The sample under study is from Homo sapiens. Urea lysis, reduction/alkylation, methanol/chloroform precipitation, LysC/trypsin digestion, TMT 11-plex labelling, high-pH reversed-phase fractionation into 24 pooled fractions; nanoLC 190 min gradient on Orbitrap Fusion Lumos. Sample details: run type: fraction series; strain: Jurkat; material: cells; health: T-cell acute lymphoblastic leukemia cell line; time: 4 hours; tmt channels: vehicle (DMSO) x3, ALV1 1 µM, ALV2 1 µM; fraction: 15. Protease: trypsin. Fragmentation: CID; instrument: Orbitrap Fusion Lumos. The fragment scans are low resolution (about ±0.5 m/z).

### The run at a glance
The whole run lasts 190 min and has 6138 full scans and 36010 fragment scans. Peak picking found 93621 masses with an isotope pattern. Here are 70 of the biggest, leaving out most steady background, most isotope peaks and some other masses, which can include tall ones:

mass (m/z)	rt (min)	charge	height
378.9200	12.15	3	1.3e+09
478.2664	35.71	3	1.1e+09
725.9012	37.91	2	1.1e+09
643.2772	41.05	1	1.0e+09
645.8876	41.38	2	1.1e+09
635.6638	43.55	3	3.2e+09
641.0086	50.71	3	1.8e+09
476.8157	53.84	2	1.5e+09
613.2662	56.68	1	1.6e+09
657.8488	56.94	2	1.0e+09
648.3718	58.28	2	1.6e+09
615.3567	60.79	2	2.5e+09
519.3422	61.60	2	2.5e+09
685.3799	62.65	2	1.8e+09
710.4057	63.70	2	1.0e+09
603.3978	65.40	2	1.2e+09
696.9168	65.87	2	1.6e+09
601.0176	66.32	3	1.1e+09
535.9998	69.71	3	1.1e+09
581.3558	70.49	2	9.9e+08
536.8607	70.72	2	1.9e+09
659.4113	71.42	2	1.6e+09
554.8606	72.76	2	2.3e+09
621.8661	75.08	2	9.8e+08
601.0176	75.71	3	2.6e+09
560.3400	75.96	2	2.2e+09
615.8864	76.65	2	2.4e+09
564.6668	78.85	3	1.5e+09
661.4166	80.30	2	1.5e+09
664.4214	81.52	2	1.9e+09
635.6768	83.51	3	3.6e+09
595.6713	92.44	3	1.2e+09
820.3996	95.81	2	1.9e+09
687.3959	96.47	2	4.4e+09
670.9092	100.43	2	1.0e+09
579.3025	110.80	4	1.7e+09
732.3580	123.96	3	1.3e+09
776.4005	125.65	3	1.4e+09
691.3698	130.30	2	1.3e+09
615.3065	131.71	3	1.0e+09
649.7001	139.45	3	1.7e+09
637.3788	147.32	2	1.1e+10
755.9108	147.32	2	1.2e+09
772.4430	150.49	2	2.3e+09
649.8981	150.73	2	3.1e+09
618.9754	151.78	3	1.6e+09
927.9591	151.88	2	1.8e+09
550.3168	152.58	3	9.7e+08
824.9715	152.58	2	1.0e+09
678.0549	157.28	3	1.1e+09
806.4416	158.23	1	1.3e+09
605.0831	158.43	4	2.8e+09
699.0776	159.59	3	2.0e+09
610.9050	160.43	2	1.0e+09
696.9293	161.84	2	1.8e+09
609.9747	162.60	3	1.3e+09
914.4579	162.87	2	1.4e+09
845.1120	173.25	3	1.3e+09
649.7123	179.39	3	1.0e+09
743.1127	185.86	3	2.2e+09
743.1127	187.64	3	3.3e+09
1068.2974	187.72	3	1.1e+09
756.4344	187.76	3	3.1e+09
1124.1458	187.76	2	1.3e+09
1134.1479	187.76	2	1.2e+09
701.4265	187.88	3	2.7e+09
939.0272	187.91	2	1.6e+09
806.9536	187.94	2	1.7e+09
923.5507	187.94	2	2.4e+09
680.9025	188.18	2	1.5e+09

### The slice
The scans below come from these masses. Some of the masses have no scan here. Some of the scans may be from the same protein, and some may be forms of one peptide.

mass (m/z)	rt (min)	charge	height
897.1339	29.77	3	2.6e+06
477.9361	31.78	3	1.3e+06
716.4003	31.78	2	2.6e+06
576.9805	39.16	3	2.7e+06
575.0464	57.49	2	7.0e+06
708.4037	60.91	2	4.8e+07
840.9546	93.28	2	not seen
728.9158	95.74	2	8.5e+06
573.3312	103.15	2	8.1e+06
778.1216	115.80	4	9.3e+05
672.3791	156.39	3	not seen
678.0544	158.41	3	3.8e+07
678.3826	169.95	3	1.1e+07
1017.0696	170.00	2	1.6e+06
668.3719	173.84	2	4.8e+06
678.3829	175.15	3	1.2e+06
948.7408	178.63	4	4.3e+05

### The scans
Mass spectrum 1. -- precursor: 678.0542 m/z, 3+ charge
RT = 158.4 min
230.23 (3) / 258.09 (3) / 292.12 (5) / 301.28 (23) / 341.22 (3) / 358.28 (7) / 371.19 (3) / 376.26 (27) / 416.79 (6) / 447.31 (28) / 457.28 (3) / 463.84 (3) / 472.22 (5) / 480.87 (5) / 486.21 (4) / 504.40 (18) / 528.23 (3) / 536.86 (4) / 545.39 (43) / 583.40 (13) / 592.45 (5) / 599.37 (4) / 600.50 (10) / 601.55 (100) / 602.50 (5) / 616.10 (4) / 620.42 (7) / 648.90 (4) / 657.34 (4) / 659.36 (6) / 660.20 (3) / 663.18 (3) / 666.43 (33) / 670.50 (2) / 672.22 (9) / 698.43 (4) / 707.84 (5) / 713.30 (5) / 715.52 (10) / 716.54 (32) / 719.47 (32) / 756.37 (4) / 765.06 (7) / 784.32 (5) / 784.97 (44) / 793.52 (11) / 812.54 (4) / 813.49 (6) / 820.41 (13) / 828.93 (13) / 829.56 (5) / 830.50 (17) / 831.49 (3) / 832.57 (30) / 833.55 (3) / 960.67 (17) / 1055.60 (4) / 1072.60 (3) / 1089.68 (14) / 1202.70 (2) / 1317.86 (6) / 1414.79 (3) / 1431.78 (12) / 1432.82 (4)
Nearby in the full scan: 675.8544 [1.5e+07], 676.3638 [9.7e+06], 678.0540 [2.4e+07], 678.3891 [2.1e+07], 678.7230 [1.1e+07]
Possible peptides:
1) [TMT6plex]-NIYVLQELDNPGAK[TMT6plex] (prob. 0.99)
Peak identities:
  301.28 y4²⁺
  376.26 y1
  447.31 y2
  457.28 b2
  504.40 y3
  545.39 b7²⁺
  583.40 y4-H2O
  601.55 y4
  620.42 b3
  657.34 y10²⁺
  659.36 b9²⁺
  672.22 parent-H2O³⁺
  715.52 y5
  716.54 b10²⁺
  719.47 b4
  765.06 b11²⁺
  793.52 b12²⁺
  812.54 y6-H2O
  813.49 y6-NH3
  820.41 b13-H2O²⁺ or b13-NH3²⁺
  828.93 b13²⁺
  830.50 y6
  831.49 y6 M+1
  832.57 b5
  833.55 b5 M+1
  960.67 b6
  1055.60 y8-NH3
  1072.60 y8
  1089.68 b7
  1202.70 b8
  1317.86 b9
  1414.79 b10-NH3
  1431.78 b10
  1432.82 b10 M+1

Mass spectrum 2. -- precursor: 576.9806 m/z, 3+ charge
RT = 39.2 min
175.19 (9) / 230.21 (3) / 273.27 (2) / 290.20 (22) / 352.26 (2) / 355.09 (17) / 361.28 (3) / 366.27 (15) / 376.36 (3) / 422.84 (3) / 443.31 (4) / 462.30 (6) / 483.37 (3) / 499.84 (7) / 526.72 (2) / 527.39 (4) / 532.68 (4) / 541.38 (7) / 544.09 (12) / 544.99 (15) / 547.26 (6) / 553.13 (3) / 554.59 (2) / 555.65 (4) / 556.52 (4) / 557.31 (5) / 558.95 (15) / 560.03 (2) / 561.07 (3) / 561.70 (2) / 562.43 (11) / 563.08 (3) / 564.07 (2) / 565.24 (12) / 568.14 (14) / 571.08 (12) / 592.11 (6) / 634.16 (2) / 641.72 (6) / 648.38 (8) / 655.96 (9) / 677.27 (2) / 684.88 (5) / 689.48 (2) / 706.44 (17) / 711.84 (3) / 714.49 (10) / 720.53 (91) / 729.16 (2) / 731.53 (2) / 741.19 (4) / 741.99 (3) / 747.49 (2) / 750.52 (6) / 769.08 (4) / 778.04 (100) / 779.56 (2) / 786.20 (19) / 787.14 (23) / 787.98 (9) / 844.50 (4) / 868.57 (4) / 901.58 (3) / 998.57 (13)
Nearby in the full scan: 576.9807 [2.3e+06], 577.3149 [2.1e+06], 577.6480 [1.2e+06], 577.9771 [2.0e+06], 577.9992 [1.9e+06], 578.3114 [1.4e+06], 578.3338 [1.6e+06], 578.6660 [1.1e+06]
Possible peptides:
1) [TMT6plex]-MTLRPGPVTQEDR (prob. 0.99)
Peak identities:
  175.19 y1
  290.20 y2
  361.28 b1
  366.27 b4²⁺
  422.84 y7²⁺
  462.30 b2
  499.84 y9²⁺
  541.38 b8²⁺
  547.26 y4
  571.08 parent-H2O³⁺
  592.11 b9²⁺
  648.38 y5
  655.96 b10²⁺
  684.88 y12²⁺
  714.49 b4-NH3
  720.53 b11²⁺
  731.53 b4
  747.49 y6
  778.04 b12²⁺
  844.50 y7
  901.58 y8
  998.57 y9

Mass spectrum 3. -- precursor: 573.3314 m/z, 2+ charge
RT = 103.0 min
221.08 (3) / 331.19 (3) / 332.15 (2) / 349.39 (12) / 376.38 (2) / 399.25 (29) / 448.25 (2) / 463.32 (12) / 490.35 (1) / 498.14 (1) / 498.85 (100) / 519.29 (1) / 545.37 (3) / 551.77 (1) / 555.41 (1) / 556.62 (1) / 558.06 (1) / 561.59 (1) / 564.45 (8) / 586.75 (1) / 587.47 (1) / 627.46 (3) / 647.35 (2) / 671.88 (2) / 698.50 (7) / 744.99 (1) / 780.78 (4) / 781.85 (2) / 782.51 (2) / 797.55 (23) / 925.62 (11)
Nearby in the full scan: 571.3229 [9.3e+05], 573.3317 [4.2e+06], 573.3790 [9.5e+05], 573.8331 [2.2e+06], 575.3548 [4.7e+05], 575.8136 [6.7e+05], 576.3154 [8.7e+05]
Possible peptides:
1) [TMT6plex]-VAVQAVQAM (prob. 0.99)
Peak identities:
  221.08 y2
  331.19 y3-H2O
  564.45 parent-H2O²⁺
  627.46 b4
  698.50 b5
  797.55 b6
  925.62 b7

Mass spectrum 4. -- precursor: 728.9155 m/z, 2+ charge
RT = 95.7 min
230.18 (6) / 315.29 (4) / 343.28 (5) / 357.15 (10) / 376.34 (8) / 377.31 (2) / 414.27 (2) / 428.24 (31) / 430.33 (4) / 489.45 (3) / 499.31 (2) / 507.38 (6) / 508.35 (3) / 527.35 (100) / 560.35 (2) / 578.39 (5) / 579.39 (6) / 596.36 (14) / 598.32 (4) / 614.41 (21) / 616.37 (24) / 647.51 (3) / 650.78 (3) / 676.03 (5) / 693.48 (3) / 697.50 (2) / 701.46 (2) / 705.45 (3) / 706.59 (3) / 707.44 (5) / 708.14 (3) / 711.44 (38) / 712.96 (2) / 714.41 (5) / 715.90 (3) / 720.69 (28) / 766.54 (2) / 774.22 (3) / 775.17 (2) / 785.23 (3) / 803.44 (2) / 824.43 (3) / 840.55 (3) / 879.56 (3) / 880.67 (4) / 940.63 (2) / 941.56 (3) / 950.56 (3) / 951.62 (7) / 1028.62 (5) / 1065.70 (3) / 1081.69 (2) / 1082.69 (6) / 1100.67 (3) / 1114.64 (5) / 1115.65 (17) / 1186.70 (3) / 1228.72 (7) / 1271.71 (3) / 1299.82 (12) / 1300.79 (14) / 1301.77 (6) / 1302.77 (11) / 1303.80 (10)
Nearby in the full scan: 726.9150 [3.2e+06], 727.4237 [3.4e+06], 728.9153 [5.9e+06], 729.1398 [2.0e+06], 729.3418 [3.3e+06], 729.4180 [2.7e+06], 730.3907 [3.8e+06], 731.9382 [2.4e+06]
Possible peptides:
1) [TMT6plex]-LSSTNFAMK[TMT6plex] (prob. 0.90)
Peak identities:
  315.29 a1
  343.28 b1
  376.34 y1
  377.31 y1 M+1
  430.33 b2
  499.31 b3-H2O
  507.38 y2
  560.35 y3-H2O
  578.39 y3
  714.41 b5-H2O
  879.56 b6
  940.63 y6
  950.56 b7
  1081.69 b8
  1114.64 y8

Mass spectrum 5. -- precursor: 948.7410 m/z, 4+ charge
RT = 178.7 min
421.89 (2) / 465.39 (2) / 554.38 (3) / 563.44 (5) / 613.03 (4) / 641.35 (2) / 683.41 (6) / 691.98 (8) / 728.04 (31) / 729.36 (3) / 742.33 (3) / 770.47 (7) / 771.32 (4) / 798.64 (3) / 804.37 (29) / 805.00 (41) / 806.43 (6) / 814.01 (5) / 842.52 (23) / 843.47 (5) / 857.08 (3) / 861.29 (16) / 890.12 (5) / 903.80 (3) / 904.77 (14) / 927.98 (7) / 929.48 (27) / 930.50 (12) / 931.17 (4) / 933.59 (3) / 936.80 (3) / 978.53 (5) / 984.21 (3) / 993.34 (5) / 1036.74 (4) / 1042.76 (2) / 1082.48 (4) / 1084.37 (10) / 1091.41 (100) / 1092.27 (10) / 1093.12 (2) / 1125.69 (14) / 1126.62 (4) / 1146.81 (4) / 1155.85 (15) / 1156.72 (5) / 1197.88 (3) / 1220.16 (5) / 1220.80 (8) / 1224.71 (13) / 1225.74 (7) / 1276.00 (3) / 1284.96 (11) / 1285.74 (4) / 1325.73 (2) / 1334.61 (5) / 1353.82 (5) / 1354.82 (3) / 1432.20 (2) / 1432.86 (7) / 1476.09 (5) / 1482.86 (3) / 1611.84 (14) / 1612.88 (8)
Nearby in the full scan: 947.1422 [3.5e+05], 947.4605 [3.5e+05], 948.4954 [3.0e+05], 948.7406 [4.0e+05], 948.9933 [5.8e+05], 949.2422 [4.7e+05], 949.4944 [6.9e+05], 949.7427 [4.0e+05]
Possible peptides:
1) [TMT6plex]-EQQNISPVVEEEPEFSLPQPSLHDLTQDK[TMT6plex] (prob. 0.99)
Peak identities:
  691.98 y10²⁺
  728.04 y17³⁺
  729.36 b4
  804.37 y12²⁺
  842.52 b5
  843.47 b5 M+1
  861.29 y13²⁺
  904.77 y14²⁺
  929.48 b6
  1036.74 b16²⁺
  1042.76 y16²⁺
  1084.37 b17-H2O²⁺
  1091.41 y17²⁺
  1125.69 b8
  1126.62 b8 M+1
  1155.85 y18²⁺
  1220.16 y19²⁺
  1224.71 b9
  1225.74 b9 M+1
  1284.96 y20²⁺
  1353.82 b10
  1354.82 b10 M+1
  1432.20 y23²⁺
  1482.86 b11
  1611.84 b12
  1612.88 b12 M+1

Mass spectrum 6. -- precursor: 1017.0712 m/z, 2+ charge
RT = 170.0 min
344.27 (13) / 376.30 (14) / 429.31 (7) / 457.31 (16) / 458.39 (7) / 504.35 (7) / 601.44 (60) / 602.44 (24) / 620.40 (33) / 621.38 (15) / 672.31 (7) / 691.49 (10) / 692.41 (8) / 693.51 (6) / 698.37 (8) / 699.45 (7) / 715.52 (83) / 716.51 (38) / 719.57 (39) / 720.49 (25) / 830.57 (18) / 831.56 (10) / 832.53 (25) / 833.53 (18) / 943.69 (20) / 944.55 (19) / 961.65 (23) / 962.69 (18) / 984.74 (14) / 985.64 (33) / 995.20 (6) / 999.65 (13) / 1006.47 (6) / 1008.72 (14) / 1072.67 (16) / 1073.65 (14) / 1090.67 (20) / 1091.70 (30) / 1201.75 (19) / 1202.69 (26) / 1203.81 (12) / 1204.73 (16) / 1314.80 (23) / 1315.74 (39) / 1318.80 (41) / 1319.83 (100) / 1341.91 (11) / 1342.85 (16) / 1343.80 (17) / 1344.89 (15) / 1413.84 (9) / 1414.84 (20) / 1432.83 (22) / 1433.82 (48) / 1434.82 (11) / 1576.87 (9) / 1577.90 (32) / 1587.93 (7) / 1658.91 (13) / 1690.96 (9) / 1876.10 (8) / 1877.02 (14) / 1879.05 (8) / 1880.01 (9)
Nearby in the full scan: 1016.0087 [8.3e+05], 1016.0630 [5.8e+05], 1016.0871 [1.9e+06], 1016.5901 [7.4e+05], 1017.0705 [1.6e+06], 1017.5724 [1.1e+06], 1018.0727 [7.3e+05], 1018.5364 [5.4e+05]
Relative to scan 1, this peptide measures about 0.99 Da heavier. Recurring here: that scan's b4, b5, y1, y3, y4, y5, y6 and y8.
Possible peptides:
1) [TMT6plex]-NIYVLQ[Deamidated]ELDNPGAK[TMT6plex] (prob. 0.99)
Peak identities:
  344.27 b1
  376.30 y1
  457.31 b2
  458.39 b2 M+1
  504.35 y3
  601.44 y4
  620.40 b3
  621.38 b3 M+1
  691.49 a4
  715.52 y5
  716.51 y5 M+1
  719.57 b4
  830.57 y6
  831.56 y6 M+1
  832.53 b5
  943.69 y7 or b6-H2O
  961.65 b6
  1072.67 y8
  1090.67 b7
  1201.75 y9
  1203.81 b8
  1314.80 y10
  1318.80 b9
  1413.84 y11
  1414.84 b10-H2O
  1432.83 b10
  1576.87 y12

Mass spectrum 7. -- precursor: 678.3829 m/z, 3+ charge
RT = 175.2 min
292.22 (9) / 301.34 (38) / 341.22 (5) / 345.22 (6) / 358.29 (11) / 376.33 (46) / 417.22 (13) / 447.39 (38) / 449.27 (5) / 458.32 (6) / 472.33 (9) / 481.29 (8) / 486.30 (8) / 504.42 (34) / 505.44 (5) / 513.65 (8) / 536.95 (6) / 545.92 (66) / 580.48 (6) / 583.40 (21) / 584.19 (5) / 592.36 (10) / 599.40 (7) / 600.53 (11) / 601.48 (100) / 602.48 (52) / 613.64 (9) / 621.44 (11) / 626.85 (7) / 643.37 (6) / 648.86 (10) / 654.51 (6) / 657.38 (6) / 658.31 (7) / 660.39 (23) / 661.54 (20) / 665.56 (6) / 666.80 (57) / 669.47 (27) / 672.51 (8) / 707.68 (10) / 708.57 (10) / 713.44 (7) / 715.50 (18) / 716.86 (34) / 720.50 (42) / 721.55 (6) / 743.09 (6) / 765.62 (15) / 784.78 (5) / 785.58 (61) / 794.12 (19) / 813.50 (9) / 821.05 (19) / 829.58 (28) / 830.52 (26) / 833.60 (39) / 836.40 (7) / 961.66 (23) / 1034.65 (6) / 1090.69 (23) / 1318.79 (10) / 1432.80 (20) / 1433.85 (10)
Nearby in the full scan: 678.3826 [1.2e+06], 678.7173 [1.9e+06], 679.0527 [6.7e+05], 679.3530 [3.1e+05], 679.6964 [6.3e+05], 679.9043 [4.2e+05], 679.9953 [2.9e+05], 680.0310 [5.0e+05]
Same neutral mass as scan 6, in a different charge state, but 5 min later. A modification may sit on another residue here, which would move the fragments between the two sites. Shared peaks include scan 6's b7, b9, b10, y1, y3, y4, y5 and y6.
Possible peptides:
1) [TMT6plex]-N[Deamidated]IYVLQELDNPGAK[TMT6plex] (prob. 0.99)
Peak identities:
  301.34 y4²⁺
  345.22 b1
  358.29 y5²⁺ or y1-H2O
  376.33 y1
  447.39 y2
  458.32 b2
  472.33 y7²⁺
  486.30 y3-H2O
  504.42 y3
  505.44 y3 M+1
  545.92 b7²⁺
  583.40 y4-H2O
  601.48 y4
  621.44 b3
  657.38 y10²⁺
  672.51 parent-H2O³⁺
  715.50 y5
  716.86 b10²⁺
  720.50 b4
  721.55 b4 M+1
  765.62 b11²⁺
  794.12 b12²⁺
  813.50 y6-NH3
  829.58 b13²⁺
  830.52 y6
  833.60 b5
  961.66 b6
  1090.69 b7
  1318.79 b9
  1432.80 b10
  1433.85 b10 M+1

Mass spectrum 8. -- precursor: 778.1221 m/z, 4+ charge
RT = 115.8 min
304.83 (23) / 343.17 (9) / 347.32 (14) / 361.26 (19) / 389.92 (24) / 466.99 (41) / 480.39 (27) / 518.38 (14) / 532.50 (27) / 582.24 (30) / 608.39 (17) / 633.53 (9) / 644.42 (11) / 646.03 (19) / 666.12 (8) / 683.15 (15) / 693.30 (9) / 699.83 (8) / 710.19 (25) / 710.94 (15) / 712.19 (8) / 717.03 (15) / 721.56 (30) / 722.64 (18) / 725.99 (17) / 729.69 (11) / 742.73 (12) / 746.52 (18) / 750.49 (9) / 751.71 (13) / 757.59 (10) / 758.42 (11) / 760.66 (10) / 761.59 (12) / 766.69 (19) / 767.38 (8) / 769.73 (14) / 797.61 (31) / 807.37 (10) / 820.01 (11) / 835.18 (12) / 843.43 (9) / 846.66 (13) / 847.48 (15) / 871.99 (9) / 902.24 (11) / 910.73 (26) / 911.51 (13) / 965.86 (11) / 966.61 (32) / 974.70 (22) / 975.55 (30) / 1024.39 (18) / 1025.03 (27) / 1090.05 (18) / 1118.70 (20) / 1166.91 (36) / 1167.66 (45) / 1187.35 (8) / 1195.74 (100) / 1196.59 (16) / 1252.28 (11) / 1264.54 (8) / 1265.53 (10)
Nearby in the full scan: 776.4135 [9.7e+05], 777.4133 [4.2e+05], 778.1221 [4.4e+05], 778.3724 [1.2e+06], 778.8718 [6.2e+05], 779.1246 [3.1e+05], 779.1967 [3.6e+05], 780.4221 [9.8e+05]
Possible peptides:
1) [TMT6plex]-IHQIGPGMVQQIQ[Deamidated]SVC[Carbamidomethyl]MEC[Carbamidomethyl]QGHGER (prob. 0.25)
2) [TMT6plex]-IHQIGPGMVQQ[Deamidated]IQSVC[Carbamidomethyl]MEC[Carbamidomethyl]QGHGER (prob. 0.20)
3) [TMT6plex]-IHQIGPGMVQQIQSVC[Carbamidomethyl]MEC[Carbamidomethyl]Q[Deamidated]GHGER (prob. 0.10)
4) [TMT6plex]-IHQIGPGMVQ[Deamidated]QIQSVC[Carbamidomethyl]MEC[Carbamidomethyl]QGHGER (prob. 0.10)
Same sequence; the site is what is uncertain.
Peak identities (best match):
  304.83 b3²⁺
  343.17 b1 or y3-H2O
  361.26 y3
  389.92 b5²⁺
  466.99 b7²⁺
  480.39 b2
  532.50 b8²⁺
  582.24 b9²⁺
  608.39 b3
  646.03 b10²⁺
  683.15 y17³⁺ or y6
  710.19 b11²⁺
  721.56 b4
  722.64 b4 M+1
  757.59 b12-H2O²⁺
  761.59 b5-NH3
  766.69 b12²⁺
  843.43 y7
  846.66 y14²⁺
  910.73 y15²⁺
  974.70 y16²⁺
  1024.39 y17²⁺
  1166.91 y20²⁺

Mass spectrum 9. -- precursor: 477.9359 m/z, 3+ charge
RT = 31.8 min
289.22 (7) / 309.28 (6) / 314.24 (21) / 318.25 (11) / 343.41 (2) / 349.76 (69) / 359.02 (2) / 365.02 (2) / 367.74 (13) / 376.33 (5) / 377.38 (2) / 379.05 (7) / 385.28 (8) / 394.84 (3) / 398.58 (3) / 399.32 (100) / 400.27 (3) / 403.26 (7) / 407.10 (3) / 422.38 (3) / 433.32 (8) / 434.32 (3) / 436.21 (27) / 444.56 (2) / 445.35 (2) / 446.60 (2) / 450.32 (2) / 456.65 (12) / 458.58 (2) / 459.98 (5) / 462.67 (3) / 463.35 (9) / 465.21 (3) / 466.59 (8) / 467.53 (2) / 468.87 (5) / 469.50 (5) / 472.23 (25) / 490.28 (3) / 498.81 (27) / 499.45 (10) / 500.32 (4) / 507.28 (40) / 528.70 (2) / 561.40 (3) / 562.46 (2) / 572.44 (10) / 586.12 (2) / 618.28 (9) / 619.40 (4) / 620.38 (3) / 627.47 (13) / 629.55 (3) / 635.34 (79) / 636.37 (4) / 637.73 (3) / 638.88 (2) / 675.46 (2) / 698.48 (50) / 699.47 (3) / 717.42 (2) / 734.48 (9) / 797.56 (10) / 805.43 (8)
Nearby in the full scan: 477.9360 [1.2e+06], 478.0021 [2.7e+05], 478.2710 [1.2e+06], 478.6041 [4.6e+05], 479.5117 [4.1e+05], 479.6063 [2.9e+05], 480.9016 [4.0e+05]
Against scan 3, the neutral mass is about 286.14 Da heavier. Shared peaks include that scan's b4, b5 and b6. Shifted by that mass: that scan's y2 to 507.28 (y4 here).
Possible peptides:
1) [TMT6plex]-VAVQAVQAM[Oxidation]NR (prob. 0.99)
Peak identities:
  289.22 y2
  314.24 b4²⁺
  318.25 y5²⁺
  349.76 b5²⁺
  367.74 y6²⁺
  399.32 b6²⁺
  403.26 y7²⁺
  436.21 y3
  463.35 b7²⁺
  472.23 parent-H2O³⁺
  498.81 b8²⁺
  499.45 b3
  500.32 b3 M+1
  507.28 y4
  572.44 b9²⁺
  618.28 y5-NH3
  619.40 y5-NH3 M+1
  627.47 b4
  635.34 y5
  636.37 y5 M+1
  698.48 b5
  699.47 b5 M+1
  734.48 y6
  797.56 b6
  805.43 y7

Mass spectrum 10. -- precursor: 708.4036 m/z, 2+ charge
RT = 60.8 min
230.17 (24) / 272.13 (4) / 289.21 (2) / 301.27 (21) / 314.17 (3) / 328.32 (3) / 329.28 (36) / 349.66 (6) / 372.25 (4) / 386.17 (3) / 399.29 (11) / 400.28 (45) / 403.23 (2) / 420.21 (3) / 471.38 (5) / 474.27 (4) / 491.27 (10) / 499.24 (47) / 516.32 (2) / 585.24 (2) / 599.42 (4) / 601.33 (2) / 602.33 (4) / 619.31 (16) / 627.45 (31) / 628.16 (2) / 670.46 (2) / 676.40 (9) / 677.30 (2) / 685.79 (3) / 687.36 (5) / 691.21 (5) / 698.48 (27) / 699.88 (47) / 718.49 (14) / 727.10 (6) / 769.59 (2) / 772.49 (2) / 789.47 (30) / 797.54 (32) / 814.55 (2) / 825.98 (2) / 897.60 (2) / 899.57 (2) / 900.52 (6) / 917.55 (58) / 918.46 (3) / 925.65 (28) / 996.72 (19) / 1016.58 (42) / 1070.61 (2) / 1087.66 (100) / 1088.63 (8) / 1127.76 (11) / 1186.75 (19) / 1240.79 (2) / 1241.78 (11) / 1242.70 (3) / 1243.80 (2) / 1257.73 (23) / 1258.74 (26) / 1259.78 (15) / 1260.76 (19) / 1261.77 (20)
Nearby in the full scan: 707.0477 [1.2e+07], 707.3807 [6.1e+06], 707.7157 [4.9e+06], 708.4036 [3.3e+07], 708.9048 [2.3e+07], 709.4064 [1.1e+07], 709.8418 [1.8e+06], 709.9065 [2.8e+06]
Compared with scan 9, this peptide measures about 15.99 Da lighter. Shared peaks include scan 9's b3, b4, b5, b6 and y2. Moved by the same mass: scan 9's y3 to 420.21, y4 to 491.27, y5 to 619.31, y6 to 718.49, y7 to 789.47.
Possible peptides:
1) [TMT6plex]-VAVQAVQAMNR (prob. 0.99)
Peak identities:
  272.13 y2-NH3
  289.21 y2
  301.27 a1
  329.28 b1
  372.25 a2
  400.28 b2
  403.23 y3-NH3
  420.21 y3
  471.38 a3
  474.27 y4-NH3
  491.27 y4
  499.24 b3
  599.42 a4
  601.33 y5-H2O
  602.33 y5-NH3
  619.31 y5
  627.45 b4
  670.46 a5
  698.48 b5
  699.88 parent-H2O²⁺
  718.49 y6
  769.59 a6
  772.49 y7-NH3
  789.47 y7
  797.54 b6
  897.60 a7
  899.57 y8-H2O
  900.52 y8-NH3
  917.55 y8
  918.46 y8 M+1
  925.65 b7
  996.72 b8
  1016.58 y9
  1070.61 y10-NH3
  1087.66 y10
  1088.63 y10 M+1
  1127.76 b9
  1241.78 b10
  1242.70 b10 M+1

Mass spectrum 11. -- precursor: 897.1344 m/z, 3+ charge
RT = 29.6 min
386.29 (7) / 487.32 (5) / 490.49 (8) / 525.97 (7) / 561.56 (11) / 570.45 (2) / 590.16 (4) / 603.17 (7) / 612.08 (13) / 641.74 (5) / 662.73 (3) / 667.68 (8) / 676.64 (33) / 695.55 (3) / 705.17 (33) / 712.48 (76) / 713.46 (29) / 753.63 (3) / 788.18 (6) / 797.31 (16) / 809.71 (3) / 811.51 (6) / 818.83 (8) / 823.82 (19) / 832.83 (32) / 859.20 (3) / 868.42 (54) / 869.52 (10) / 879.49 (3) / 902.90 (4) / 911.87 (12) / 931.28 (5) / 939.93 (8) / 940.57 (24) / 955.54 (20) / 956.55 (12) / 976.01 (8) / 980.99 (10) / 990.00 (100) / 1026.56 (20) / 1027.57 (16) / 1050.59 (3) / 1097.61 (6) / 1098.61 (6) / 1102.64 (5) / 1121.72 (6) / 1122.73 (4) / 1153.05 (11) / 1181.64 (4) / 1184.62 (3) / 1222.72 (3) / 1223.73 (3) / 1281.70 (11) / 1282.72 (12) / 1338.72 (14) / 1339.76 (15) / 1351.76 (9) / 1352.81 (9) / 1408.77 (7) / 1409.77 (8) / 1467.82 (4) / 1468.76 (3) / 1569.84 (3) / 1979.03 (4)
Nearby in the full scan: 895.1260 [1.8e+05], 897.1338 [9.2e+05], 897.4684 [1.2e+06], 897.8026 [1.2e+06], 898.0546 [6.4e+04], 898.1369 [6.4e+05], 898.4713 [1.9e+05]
Possible peptides:
1) [TMT6plex]-RPAPAQEAATEGPSAASGVPQTGPGR (prob. 0.99)
Peak identities:
  487.32 y5
  490.49 b7²⁺
  525.97 b8²⁺
  561.56 b9²⁺
  612.08 b10²⁺
  676.64 b11²⁺
  705.17 b12²⁺
  712.48 y7
  713.46 y7 M+1
  753.63 b13²⁺
  797.31 b14²⁺
  811.51 y8
  823.82 b15-H2O²⁺ or b15-NH3²⁺
  832.83 b15²⁺
  859.20 b16-H2O²⁺
  868.42 y9
  869.52 y9 M+1
  939.93 b18²⁺
  955.54 y10
  956.55 y10 M+1
  980.99 b19-H2O²⁺ or b19-NH3²⁺
  990.00 b19²⁺
  1026.56 y11
  1027.57 y11 M+1
  1050.59 b8
  1097.61 y12
  1121.72 b9
  1122.73 b9 M+1
  1153.05 y25²⁺ or b22²⁺
  1184.62 y13
  1222.72 b10
  1223.73 b10 M+1
  1281.70 y14
  1338.72 y15
  1339.76 y15 M+1
  1351.76 b11
  1352.81 b11 M+1
  1408.77 b12
  1467.82 y16
  1468.76 y16 M+1

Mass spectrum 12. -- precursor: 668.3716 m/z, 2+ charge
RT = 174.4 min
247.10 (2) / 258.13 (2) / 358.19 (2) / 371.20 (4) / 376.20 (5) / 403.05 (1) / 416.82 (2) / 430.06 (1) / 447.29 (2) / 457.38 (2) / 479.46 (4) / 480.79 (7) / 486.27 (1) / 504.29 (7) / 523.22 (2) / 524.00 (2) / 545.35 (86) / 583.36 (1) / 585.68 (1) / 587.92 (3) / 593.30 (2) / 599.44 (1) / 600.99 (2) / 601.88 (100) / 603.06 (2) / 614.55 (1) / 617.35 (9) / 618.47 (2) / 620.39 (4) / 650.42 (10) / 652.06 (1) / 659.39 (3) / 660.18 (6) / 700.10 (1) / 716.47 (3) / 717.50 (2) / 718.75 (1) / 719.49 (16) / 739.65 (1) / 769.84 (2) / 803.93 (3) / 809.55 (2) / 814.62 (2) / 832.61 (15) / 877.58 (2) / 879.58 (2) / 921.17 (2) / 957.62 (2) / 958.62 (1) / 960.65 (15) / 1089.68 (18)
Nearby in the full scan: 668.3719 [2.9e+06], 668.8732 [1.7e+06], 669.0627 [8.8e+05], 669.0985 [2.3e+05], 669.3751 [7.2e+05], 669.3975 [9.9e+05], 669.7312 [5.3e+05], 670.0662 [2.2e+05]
Relative to scan 1, the neutral mass is about 696.41 Da lighter. Shared peaks include scan 1's b2, b3, b4, b5, b6 and b7. Moved by the same mass: scan 1's y8 to 376.20 (y3 here).
Possible peptides:
1) [TMT6plex]-NIYVLQELD (prob. 0.99)
Peak identities:
  247.10 y2
  376.20 y3
  457.38 b2
  504.29 y4
  617.35 y5
  618.47 y5 M+1
  620.39 b3
  659.39 parent-H2O²⁺
  716.47 y6
  717.50 y6 M+1
  719.49 b4
  832.61 b5
  879.58 y7
  960.65 b6
  1089.68 b7

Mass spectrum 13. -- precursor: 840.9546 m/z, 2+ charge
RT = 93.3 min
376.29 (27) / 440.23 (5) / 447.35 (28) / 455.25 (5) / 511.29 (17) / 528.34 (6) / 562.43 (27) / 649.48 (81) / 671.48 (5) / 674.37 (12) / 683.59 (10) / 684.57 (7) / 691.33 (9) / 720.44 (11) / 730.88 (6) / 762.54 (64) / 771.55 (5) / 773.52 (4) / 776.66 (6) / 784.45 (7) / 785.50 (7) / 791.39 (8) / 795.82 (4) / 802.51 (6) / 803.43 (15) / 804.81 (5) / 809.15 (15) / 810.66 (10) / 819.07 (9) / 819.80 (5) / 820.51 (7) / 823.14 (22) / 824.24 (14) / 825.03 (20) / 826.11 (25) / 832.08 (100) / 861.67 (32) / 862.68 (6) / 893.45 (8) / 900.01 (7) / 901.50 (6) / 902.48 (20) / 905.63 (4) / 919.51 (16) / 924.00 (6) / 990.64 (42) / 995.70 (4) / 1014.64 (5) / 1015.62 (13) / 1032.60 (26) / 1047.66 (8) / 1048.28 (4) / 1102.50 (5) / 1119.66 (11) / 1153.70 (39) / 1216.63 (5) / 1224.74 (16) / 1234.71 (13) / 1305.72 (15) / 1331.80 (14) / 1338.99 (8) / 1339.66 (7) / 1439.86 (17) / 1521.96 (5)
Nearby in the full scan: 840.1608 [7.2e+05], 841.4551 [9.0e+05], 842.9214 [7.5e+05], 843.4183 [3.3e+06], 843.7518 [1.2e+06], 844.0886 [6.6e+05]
Possible peptides:
1) QISQAYEVLSDAK[TMT6plex] (prob. 0.99)
Peak identities:
  376.29 y1
  440.23 b4-NH3
  447.35 y2
  511.29 b5-NH3
  528.34 b5
  562.43 y3
  649.48 y4
  674.37 b6-NH3
  691.33 b6
  720.44 y11²⁺
  762.54 y5
  802.51 b7-H2O
  803.43 b7-NH3
  820.51 b7
  832.08 parent-H2O²⁺
  861.67 y6
  862.68 y6 M+1
  901.50 b8-H2O
  902.48 b8-NH3
  919.51 b8
  990.64 y7
  1014.64 b9-H2O
  1015.62 b9-NH3
  1032.60 b9
  1119.66 b10
  1153.70 y8
  1216.63 b11-H2O
  1224.74 y9
  1234.71 b11
  1305.72 b12
  1439.86 y11

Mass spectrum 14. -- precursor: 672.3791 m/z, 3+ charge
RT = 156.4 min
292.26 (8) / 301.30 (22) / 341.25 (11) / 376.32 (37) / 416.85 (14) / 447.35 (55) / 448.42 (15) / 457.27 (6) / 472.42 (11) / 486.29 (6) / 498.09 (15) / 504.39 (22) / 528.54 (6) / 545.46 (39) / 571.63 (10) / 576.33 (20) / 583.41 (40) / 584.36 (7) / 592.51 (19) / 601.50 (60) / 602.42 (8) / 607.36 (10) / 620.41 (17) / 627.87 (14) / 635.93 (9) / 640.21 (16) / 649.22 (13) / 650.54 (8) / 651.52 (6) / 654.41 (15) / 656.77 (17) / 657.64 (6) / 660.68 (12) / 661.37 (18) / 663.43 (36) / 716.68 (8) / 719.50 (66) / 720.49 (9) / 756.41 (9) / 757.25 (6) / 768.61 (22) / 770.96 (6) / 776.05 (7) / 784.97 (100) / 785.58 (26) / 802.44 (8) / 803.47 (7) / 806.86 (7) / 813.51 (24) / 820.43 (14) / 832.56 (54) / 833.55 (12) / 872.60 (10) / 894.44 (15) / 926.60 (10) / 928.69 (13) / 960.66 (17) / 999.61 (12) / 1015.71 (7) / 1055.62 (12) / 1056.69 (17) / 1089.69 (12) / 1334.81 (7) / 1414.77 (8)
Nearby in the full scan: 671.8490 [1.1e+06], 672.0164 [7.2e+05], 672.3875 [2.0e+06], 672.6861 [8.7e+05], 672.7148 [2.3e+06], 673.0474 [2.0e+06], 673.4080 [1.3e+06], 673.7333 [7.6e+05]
Against scan 1, the neutral mass is about 17.03 Da lighter. Shared peaks include that scan's b6, b7, b7²⁺, y1, y2, y3, y4 and y4²⁺. Moved by the same mass, divided by the ion's charge: that scan's b10 to 1414.77, b11²⁺ to 756.41, b12²⁺ to 784.97, b13²⁺ to 820.43, y6 to 813.51.
Possible peptides:
1) [TMT6plex]-NIYVLQELDN[Ammonia-loss]PGAK[TMT6plex] (prob. 0.70)
Peak identities:
  301.30 y4²⁺
  376.32 y1
  416.85 b5²⁺
  447.35 y2
  448.42 y2 M+1
  457.27 b2
  486.29 y3-H2O
  504.39 y3
  528.54 y8²⁺
  545.46 b7²⁺
  583.41 y4-H2O
  584.36 y4-H2O M+1
  592.51 y9²⁺ or a3
  601.50 y4
  620.41 b3
  649.22 y10²⁺
  650.54 b9-H2O²⁺
  719.50 b4
  720.49 b4 M+1
  756.41 b11²⁺
  770.96 y12-H2O²⁺
  776.05 b12-H2O²⁺
  784.97 b12²⁺
  813.51 y6
  820.43 b13²⁺
  832.56 b5
  833.55 b5 M+1
  926.60 y7
  960.66 b6
  1055.62 y8
  1089.69 b7
  1414.77 b10

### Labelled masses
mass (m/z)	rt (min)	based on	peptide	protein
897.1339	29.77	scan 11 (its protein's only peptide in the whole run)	[TMT6plex]-RPAPAQEAATEGPSAASGVPQTGPGR	MAGED4 (rests on one peptide)
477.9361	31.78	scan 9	[TMT6plex]-VAVQAVQAM[Oxidation]NR	GUK1
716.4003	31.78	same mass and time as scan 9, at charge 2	[TMT6plex]-VAVQAVQAM[Oxidation]NR	GUK1
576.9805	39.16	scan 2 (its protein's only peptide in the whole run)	[TMT6plex]-MTLRPGPVTQEDR	GON4L (rests on one peptide)
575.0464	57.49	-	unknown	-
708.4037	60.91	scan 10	[TMT6plex]-VAVQAVQAMNR	GUK1
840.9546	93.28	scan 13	QISQAYEVLSDAK[TMT6plex]	DNAJA1
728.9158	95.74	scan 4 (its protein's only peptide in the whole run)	[TMT6plex]-LSSTNFAMK[TMT6plex]	C8orf76 (or a close relative) (rests on one peptide)
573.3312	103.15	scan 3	[TMT6plex]-VAVQAVQAM	GUK1
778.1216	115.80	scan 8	[TMT6plex]-IHQIGPGMVQQIQ[Deamidated]SVC[Carbamidomethyl]MEC[Carbamidomethyl]QGHGER (only a guess)	DNAJA1, if the peptide is right
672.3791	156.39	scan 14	[TMT6plex]-NIYVLQELDN[Ammonia-loss]PGAK[TMT6plex] (uncertain)	XRCC6, if the peptide is right
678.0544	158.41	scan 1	[TMT6plex]-NIYVLQELDNPGAK[TMT6plex]	XRCC6
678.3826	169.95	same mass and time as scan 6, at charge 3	[TMT6plex]-NIYVLQ[Deamidated]ELDNPGAK[TMT6plex]	XRCC6
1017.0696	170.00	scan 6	[TMT6plex]-NIYVLQ[Deamidated]ELDNPGAK[TMT6plex]	XRCC6
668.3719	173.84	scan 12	[TMT6plex]-NIYVLQELD	XRCC6
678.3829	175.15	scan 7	[TMT6plex]-N[Deamidated]IYVLQELDNPGAK[TMT6plex]	XRCC6
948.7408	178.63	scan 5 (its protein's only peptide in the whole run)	[TMT6plex]-EQQNISPVVEEEPEFSLPQPSLHDLTQDK[TMT6plex]	ZFC3H1 (rests on one peptide)

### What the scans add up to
- Scans 1, 6, 7 and 12: 2 peptides of X-ray repair cross-complementing protein 6 (XRCC6, P12956). These scans cover residues 101-114 of its 609 residues. Scan 14 may belong here too.
- Scans 3, 9 and 10: 2 peptides of Guanylate kinase (GUK1, Q16774). These scans cover residues 86-96 of its 197 residues.